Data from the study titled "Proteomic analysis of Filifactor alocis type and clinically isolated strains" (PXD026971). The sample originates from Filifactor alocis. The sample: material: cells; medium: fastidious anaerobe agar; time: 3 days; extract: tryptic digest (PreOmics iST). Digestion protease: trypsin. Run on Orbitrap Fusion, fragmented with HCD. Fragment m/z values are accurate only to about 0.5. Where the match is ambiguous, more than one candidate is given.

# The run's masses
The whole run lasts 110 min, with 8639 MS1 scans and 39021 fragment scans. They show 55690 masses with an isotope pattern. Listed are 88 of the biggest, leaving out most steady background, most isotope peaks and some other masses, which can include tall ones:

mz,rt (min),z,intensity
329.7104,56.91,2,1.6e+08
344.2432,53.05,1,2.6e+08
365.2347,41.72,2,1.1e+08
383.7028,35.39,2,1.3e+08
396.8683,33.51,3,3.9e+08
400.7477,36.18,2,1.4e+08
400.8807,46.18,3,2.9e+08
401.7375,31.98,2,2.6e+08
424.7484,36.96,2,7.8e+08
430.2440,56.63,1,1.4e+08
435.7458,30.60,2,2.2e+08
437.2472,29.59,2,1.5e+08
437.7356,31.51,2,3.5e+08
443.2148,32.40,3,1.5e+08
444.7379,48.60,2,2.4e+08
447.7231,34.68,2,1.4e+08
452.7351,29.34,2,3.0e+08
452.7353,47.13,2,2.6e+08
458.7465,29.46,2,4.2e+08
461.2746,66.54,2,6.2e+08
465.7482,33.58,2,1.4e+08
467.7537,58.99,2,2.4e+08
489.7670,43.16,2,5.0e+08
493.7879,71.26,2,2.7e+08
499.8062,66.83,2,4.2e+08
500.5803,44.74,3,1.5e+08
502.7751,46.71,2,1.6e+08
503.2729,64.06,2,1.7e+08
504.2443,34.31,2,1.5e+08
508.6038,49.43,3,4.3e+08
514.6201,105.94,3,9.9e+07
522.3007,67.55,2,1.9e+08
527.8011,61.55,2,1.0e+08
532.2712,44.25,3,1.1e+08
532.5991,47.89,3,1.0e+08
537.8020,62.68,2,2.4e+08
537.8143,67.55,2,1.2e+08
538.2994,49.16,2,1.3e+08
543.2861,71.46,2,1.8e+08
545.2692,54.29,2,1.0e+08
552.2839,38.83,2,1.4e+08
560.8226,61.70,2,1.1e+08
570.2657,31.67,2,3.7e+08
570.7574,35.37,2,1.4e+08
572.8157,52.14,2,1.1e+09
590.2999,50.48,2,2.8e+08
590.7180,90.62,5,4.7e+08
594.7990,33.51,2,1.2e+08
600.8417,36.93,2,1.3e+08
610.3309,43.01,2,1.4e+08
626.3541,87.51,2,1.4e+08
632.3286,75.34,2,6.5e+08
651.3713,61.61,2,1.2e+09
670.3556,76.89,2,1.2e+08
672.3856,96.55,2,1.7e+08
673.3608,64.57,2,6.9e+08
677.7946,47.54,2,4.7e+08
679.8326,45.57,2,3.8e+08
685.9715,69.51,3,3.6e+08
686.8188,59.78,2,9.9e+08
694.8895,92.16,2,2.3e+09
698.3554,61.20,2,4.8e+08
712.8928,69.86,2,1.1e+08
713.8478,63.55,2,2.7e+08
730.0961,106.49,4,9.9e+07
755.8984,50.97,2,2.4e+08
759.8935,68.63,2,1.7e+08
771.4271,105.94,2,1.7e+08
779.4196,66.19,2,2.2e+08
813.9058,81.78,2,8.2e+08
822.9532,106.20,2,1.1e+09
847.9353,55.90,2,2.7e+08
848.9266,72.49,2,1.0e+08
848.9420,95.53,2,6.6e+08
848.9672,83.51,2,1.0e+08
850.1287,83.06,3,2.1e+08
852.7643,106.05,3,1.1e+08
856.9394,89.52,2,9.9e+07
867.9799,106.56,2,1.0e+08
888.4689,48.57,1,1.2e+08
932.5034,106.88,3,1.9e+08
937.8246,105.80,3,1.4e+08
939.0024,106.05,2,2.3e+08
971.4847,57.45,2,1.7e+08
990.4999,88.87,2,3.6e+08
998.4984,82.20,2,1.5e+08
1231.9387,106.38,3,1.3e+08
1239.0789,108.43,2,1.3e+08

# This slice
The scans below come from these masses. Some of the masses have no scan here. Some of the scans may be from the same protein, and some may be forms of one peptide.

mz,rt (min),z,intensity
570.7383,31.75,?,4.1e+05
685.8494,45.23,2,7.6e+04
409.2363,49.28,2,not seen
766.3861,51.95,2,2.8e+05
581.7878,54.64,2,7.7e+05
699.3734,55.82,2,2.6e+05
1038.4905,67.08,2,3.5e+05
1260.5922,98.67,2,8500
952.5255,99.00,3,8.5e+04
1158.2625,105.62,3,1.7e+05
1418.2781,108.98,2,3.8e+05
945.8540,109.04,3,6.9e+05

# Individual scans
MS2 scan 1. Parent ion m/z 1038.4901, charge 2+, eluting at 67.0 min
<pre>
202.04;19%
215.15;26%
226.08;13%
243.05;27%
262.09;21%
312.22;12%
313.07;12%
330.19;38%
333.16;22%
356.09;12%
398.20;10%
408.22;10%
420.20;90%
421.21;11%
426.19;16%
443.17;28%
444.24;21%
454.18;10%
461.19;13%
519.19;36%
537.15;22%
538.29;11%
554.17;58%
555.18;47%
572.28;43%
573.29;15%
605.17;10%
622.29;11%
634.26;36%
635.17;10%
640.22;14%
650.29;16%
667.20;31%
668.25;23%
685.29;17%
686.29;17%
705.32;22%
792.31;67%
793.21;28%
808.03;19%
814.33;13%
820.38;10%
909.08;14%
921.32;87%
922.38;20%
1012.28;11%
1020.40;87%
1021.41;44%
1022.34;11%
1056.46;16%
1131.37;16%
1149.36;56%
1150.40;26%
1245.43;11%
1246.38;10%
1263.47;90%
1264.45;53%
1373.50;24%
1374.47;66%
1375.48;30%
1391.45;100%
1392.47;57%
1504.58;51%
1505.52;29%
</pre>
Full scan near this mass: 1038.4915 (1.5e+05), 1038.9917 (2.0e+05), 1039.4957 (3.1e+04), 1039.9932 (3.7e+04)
Best match: ELSNQIQNEVESADVSADK
Est. probability: 99%
Other possibilities: none in contention
Protein: Trypsin (HMPREF0389_01460, D6GTM2)
What each peak is: 262.09 = y2; 333.16 = y3; 420.20 = y4; 519.19 = y5; 634.26 = y6; 705.32 = y7; 792.31 = y8; 921.32 = y9; 461.19 = y9++; 1020.40 = y10; 1149.36 = y11; 1263.47 = y12; 1391.45 = y13; 1504.58 = y14; 243.05 = b2; 330.19 = b3; 572.28 = b5; 685.29 = b6; 1056.46 = b9; 1373.50 = y13-H2O; 312.22 = b3-H2O; 426.19 = b4-H2O; 554.17 = b5-H2O; 667.20 = b6-H2O; 215.15 = a2; 421.21 = y4 isotope; 573.29 = b5 isotope; 635.17 = y6 isotope; 793.21 = y8 isotope; 922.38 = y9 isotope; 1021.41 = y10 isotope; 1150.40 = y11 isotope; 1264.45 = y12 isotope; 1392.47 = y13 isotope; 1505.52 = y14 isotope

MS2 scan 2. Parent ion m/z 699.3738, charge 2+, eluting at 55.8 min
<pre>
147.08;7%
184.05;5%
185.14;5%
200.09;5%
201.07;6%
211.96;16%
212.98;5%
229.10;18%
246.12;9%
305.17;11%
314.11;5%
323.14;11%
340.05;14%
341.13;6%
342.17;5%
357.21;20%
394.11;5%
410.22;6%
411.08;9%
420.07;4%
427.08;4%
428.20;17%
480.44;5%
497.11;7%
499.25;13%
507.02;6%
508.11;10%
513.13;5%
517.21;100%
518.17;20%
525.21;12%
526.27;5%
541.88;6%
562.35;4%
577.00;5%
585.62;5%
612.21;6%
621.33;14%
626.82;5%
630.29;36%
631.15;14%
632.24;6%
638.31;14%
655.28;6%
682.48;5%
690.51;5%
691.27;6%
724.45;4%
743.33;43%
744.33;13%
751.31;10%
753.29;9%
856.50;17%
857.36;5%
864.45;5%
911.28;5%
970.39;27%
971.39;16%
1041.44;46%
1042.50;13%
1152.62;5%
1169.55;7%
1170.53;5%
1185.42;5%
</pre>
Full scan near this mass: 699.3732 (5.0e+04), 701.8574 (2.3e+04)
Best match: NNQANILLPDGTK
Est. probability: 99%
Other possibilities: none in contention
Protein: Trypsin (HMPREF0389_01460, D6GTM2)
What each peak is: 147.08 = y1; 305.17 = y3; 517.21 = y5; 630.29 = y6; 743.33 = y7; 856.50 = y8; 970.39 = y9; 1041.44 = y10; 1169.55 = y11; 229.10 = b2; 357.21 = b3; 428.20 = b4; 655.28 = b6; 499.25 = y5-H2O; 612.21 = y6-H2O; 1152.62 = y11-NH3; 211.96 = b2-NH3; 340.05 = b3-NH3; 410.22 = b4-H2O; 411.08 = b4-NH3; 525.21 = b5-NH3; 638.31 = b6-NH3; 751.31 = b7-NH3; 864.45 = b8-NH3; 201.07 = a2; 690.51 = precursor-H2O++; 518.17 = y5 isotope; 526.27 = b5-NH3 isotope; 631.15 = y6 isotope; 744.33 = y7 isotope; 857.36 = y8 isotope; 971.39 = y9 isotope; 1042.50 = y10 isotope; 1170.53 = y11 isotope

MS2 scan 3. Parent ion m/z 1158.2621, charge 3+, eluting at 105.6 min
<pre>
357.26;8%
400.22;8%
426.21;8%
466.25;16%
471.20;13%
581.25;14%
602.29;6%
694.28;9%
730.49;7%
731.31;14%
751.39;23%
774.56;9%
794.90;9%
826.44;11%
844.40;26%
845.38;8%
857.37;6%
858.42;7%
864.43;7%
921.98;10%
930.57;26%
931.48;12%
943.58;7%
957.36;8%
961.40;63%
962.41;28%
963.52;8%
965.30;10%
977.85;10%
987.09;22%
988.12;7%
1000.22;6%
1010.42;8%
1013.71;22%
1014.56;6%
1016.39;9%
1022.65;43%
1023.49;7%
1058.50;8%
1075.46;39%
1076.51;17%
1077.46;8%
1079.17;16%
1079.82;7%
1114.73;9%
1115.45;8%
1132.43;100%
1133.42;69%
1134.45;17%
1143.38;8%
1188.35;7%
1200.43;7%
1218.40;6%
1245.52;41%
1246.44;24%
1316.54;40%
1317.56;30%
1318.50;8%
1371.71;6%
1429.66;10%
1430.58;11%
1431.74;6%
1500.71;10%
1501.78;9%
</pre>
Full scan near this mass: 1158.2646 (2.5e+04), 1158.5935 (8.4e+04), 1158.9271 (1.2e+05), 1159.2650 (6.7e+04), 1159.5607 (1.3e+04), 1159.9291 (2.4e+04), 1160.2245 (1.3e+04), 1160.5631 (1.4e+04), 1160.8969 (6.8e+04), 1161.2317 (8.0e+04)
Best match: TGLQAMELGDSDKLEVGDLAIAIGNPLGLDYQR
Est. probability: 99%
Other possibilities: none in contention
Protein: Trypsin (HMPREF0389_01460, D6GTM2)
What each peak is: 466.25 = y3; 581.25 = y4; 694.28 = y5; 751.39 = y6; 864.43 = y7; 961.40 = y8; 1075.46 = y9; 1132.43 = y10; 1245.52 = y11; 1316.54 = y12; 1429.66 = y13; 1500.71 = y14; 1371.71 = y26++; 400.22 = b4; 471.20 = b5; 602.29 = b6; 731.31 = b7; 1016.39 = b10; 1218.40 = b12; 730.49 = b14++; 794.90 = b15++; 930.57 = b18++; 987.09 = b19++; 1022.65 = b20++; 1079.17 = b21++; 1114.73 = b22++; 1058.50 = y9-NH3; 1115.45 = y10-NH3; 826.44 = b8-H2O; 1200.43 = b12-H2O; 977.85 = b19-H2O++; 1013.71 = b20-H2O++; 844.40 = b8 or b16++; 962.41 = y8 isotope; 1076.51 = y9 isotope; 1133.42 = y10 isotope; 1246.44 = y11 isotope; 1317.56 = y12 isotope; 1430.58 = y13 isotope

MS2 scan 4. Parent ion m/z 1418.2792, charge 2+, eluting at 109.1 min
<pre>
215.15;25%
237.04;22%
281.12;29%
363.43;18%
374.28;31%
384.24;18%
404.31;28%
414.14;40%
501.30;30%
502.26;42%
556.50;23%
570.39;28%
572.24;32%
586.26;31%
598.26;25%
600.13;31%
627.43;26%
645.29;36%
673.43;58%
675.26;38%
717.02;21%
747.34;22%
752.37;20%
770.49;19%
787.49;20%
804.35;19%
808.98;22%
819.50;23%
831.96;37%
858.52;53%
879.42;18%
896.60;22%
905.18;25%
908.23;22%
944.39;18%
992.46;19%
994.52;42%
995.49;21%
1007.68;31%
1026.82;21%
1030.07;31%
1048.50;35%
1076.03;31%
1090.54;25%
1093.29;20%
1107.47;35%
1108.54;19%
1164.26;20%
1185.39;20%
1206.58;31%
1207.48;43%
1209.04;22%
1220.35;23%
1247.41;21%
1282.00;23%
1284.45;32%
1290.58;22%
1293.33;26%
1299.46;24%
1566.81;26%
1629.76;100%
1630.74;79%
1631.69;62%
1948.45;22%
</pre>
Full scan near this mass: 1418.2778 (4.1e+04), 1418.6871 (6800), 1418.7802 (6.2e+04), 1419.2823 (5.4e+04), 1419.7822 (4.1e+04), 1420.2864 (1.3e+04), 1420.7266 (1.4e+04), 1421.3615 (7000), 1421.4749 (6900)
Best match: IVSPLYLTGYVPELLESITM[Oxidation]VSPGLK
Est. probability: 90%
Other possibilities: none in contention
Protein: TldD/PmbA family protein (HMPREF0389_01308, D6GT70)
What each peak is: 414.14 = y4; 501.30 = y5; 600.13 = y6; 747.34 = y7; 1048.50 = y10; 1290.58 = y12; 1629.76 = y15; 1220.35 = y22++; 673.43 = b6; 1107.47 = b10; 1206.58 = b11; 645.29 = a6; 944.39 = b9 or y9-NH3; 1108.54 = b10 isotope; 1630.74 = y15 isotope

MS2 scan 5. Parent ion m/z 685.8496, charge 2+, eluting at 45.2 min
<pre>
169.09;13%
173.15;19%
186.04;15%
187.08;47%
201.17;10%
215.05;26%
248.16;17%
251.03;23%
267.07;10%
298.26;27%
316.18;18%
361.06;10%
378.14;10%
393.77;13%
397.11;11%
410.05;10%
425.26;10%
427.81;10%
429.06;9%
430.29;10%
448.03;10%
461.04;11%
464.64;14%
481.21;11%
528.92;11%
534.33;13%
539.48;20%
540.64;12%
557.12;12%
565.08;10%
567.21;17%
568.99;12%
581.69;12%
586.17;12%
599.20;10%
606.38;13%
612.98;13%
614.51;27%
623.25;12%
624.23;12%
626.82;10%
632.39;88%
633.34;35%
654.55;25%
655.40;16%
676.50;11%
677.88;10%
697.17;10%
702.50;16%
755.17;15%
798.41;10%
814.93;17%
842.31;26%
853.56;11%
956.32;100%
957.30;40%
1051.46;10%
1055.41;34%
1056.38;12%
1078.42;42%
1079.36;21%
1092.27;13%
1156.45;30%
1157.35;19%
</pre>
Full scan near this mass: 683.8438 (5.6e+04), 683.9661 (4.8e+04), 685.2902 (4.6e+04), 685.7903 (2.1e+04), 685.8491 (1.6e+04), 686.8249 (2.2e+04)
Best match: TLTVNSTSAYTGR
Est. probability: 98%
Other possibilities: none in contention
Protein: Trypsin (HMPREF0389_01460, D6GTM2)
What each peak is: 567.21 = y5; 755.17 = y7; 378.14 = y7++; 842.31 = y8; 956.32 = y9; 1055.41 = y10; 1156.45 = y11; 215.05 = b2; 316.18 = b3; 397.11 = b4-H2O; 599.20 = b6-NH3; 187.08 = a2; 957.30 = y9 isotope; 1056.38 = y10 isotope; 1157.35 = y11 isotope

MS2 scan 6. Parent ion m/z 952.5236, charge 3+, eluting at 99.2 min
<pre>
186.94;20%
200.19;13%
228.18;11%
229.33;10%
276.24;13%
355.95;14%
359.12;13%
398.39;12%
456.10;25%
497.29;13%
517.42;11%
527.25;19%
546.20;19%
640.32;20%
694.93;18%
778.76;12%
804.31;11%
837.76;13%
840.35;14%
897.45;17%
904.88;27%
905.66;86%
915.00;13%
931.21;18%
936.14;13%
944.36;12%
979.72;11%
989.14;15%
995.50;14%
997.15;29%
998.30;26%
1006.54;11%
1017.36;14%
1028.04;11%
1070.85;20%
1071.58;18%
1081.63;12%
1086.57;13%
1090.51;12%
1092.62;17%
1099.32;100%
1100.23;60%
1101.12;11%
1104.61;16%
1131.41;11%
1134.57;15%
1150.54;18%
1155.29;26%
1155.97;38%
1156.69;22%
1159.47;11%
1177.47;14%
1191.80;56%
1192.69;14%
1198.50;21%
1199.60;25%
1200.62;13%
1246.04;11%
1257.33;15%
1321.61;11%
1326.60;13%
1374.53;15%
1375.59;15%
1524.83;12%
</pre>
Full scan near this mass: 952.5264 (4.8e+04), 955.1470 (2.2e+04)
Best match: EGTGEALGFAIPINSAKPIIEQVITTGK as its M+1 isotope
Est. probability: 65%
Other possibilities: EGTGEALGFAIPINSAKPIIEQ[Deamidated]VITTGK, probability 10%; EGTGEALGFAIPIN[Deamidated]SAKPIIEQVITTGK, probability 5%
Protein: Trypsin (HMPREF0389_01460, D6GTM2)
What each peak is under the best match: 1198.50 = y11; 904.88 = y17++; 997.15 = y19++; 1070.85 = y20++; 1099.32 = y21++; 1155.97 = y22++; 837.76 = y24+++; 186.94 = b2; 456.10 = b5-H2O; 527.25 = b6-H2O; 640.32 = b7-H2O

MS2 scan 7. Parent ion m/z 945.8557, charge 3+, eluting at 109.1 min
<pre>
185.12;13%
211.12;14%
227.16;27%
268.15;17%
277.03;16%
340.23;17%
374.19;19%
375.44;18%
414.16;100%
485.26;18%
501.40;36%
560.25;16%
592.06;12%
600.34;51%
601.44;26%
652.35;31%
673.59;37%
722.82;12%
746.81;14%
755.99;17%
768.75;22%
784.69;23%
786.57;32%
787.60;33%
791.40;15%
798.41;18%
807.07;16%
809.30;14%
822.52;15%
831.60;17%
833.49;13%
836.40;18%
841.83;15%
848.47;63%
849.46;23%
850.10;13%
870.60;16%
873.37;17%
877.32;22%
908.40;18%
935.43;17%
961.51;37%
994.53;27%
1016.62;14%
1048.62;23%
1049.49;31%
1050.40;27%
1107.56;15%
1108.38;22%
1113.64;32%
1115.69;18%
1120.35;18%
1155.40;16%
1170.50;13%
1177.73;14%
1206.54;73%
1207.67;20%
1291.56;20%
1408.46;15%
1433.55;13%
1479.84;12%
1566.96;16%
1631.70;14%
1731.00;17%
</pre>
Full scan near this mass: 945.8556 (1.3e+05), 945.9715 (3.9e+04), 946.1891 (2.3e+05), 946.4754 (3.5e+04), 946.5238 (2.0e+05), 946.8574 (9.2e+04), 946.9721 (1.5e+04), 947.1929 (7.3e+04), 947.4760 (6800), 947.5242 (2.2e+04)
Same neutral mass as scan 4, at another charge and at about the same time. Recurring here: that scan's b6, b10, b11, y4, y5, y6 and y10.
Best match: IVSPLYLTGYVPELLESITM[Oxidation]VSPGLK
Est. probability: 90%
Other possibilities: none in contention
Protein: TldD/PmbA family protein (HMPREF0389_01308, D6GT70)
What each peak is: 414.16 = y4; 501.40 = y5; 600.34 = y6; 374.19 = y7++; 848.47 = y8; 961.51 = y9; 1048.62 = y10; 1177.73 = y11; 673.59 = b6; 786.57 = b7; 1107.56 = b10; 1206.54 = b11; 652.35 = b12++; 994.53 = b18++; 1016.62 = y19-H2O++; 185.12 = a2; 601.44 = y6 isotope; 849.46 = y8 isotope; 1207.67 = b11 isotope

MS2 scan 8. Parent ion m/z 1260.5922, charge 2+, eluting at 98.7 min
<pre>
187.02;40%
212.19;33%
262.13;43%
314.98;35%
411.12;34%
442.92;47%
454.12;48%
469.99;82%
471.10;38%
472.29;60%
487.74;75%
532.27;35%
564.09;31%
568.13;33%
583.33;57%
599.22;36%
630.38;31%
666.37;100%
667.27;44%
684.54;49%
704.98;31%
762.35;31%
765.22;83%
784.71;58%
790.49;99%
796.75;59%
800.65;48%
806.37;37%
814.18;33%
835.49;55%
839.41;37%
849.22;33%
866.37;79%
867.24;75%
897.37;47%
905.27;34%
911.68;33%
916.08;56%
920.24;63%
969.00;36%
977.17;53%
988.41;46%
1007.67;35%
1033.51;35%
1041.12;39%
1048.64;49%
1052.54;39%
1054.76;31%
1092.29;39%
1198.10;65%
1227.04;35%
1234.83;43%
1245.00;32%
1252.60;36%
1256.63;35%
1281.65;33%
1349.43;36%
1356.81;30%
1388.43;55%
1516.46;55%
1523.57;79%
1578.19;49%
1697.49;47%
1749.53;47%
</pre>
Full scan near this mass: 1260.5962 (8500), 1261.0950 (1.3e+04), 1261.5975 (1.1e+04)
Best match: no peptide assigned

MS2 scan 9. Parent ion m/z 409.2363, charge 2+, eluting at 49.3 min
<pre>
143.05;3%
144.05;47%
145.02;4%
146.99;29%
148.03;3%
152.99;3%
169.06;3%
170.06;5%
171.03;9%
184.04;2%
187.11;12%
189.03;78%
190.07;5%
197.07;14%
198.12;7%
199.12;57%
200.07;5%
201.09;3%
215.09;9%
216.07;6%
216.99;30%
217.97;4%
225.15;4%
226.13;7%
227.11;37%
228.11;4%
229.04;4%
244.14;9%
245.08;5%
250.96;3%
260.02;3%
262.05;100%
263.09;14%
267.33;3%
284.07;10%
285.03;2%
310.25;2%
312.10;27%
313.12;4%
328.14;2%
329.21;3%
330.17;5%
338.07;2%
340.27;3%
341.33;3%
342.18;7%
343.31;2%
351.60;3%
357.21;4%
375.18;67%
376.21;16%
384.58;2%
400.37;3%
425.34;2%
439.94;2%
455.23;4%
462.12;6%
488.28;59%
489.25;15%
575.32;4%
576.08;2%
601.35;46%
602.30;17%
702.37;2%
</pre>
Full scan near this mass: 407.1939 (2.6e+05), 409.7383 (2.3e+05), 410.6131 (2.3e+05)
Best match: DTLIIDK
Est. probability: 99%
Other possibilities: none in contention
Protein: TldD/PmbA family protein (HMPREF0389_01308, D6GT70)
What each peak is: 146.99 = y1; 262.05 = y2; 375.18 = y3; 488.28 = y4; 601.35 = y5; 702.37 = y6; 216.99 = b2; 330.17 = b3; 244.14 = y2-H2O; 312.10 = b3-H2O; 189.03 = a2; 376.21 = y3 isotope; 489.25 = y4 isotope; 602.30 = y5 isotope

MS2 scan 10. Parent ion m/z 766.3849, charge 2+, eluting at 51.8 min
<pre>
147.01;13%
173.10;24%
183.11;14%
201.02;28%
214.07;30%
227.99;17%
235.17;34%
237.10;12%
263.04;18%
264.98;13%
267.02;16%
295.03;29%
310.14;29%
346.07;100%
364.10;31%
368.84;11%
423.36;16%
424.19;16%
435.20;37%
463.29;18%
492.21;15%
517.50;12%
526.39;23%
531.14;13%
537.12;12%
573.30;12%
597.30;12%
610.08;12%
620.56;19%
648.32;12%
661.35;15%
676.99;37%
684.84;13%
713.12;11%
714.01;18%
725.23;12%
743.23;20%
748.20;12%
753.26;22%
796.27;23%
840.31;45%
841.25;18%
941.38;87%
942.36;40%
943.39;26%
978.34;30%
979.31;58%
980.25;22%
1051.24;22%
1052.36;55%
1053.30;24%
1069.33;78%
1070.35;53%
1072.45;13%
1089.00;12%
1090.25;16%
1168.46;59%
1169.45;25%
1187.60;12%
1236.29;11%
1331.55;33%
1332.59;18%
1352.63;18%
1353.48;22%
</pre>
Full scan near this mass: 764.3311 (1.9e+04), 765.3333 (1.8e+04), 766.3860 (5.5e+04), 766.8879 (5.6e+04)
Best match: VTYVQTSTDNIYK
Est. probability: 99%
Other possibilities: none in contention
Protein: Trypsin (HMPREF0389_01460, D6GTM2)
What each peak is: 147.01 = y1; 310.14 = y2; 537.12 = y4; 753.26 = y6; 840.31 = y7; 941.38 = y8; 1069.33 = y9; 1168.46 = y10; 1331.55 = y11; 201.02 = b2; 364.10 = b3; 463.29 = b4; 1052.36 = y9-NH3; 183.11 = b2-H2O; 346.07 = b3-H2O; 573.30 = b5-H2O; 978.34 = b9-NH3; 173.10 = a2; 435.20 = a4; 841.25 = y7 isotope; 942.36 = y8 isotope; 1053.30 = y9-NH3 isotope; 1070.35 = y9 isotope; 1169.45 = y10 isotope; 1332.59 = y11 isotope

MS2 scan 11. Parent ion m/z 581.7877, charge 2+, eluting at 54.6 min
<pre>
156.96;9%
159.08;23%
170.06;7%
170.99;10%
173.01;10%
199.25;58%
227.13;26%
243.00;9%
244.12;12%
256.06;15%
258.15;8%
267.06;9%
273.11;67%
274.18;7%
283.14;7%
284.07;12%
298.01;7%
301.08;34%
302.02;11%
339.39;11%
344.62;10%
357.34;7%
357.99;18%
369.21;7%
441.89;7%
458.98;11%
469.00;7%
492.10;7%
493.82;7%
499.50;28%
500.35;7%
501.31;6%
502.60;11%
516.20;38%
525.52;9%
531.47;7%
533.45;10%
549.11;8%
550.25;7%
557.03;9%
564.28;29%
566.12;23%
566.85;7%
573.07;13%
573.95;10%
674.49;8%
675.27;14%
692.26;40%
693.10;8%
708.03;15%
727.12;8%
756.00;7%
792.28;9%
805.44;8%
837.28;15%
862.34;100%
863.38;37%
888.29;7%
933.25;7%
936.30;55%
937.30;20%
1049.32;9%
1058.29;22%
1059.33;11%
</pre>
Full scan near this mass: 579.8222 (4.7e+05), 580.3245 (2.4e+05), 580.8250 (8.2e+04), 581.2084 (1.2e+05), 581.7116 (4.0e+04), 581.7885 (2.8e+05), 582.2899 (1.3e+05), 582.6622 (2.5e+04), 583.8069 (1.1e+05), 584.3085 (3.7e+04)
Best match: NWGIQC[Carbamidomethyl]VASK
Est. probability: 55%
Other possibilities: none in contention
Protein: TldD/PmbA family protein (HMPREF0389_01308, D6GT70), if the peptide is right
What each peak is: 564.28 = y5; 692.26 = y6; 805.44 = y7; 862.34 = y8; 301.08 = b2; 357.99 = b3; 675.27 = y6-NH3; 283.14 = b2-H2O; 284.07 = b2-NH3; 273.11 = a2; 159.08 = W immonium; 693.10 = y6 isotope; 863.38 = y8 isotope

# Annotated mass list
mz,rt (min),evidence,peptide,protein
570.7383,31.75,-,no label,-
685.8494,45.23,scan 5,TLTVNSTSAYTGR,Trypsin (D6GTM2)
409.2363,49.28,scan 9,DTLIIDK,TldD/PmbA family protein (D6GT70)
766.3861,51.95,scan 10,VTYVQTSTDNIYK,Trypsin (D6GTM2)
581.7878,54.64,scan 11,NWGIQC[Carbamidomethyl]VASK (uncertain),"TldD/PmbA family protein (D6GT70), if the peptide is right"
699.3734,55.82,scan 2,NNQANILLPDGTK,Trypsin (D6GTM2)
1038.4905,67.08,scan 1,ELSNQIQNEVESADVSADK,Trypsin (D6GTM2)
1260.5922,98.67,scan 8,no label,-
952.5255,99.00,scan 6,EGTGEALGFAIPINSAKPIIEQVITTGK as its M+1 isotope (modification uncertain),Trypsin (D6GTM2)
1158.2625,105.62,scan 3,TGLQAMELGDSDKLEVGDLAIAIGNPLGLDYQR,Trypsin (D6GTM2)
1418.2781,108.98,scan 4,IVSPLYLTGYVPELLESITM[Oxidation]VSPGLK,TldD/PmbA family protein (D6GT70)
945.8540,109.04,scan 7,IVSPLYLTGYVPELLESITM[Oxidation]VSPGLK,TldD/PmbA family protein (D6GT70)

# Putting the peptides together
- Scans 1, 2, 3, 5, 6 and 10: 6 peptides of Trypsin (HMPREF0389_01460, D6GTM2). These scans cover residues 38-69, 125-137, 159-191, 204-216 and 256-283 of its 380 residues.
- Scans 4, 7 and 9: 2 peptides of TldD/PmbA family protein (HMPREF0389_01308, D6GT70). These scans cover residues 315-321 and 417-442 of its 473 residues. Scan 11 may belong here too.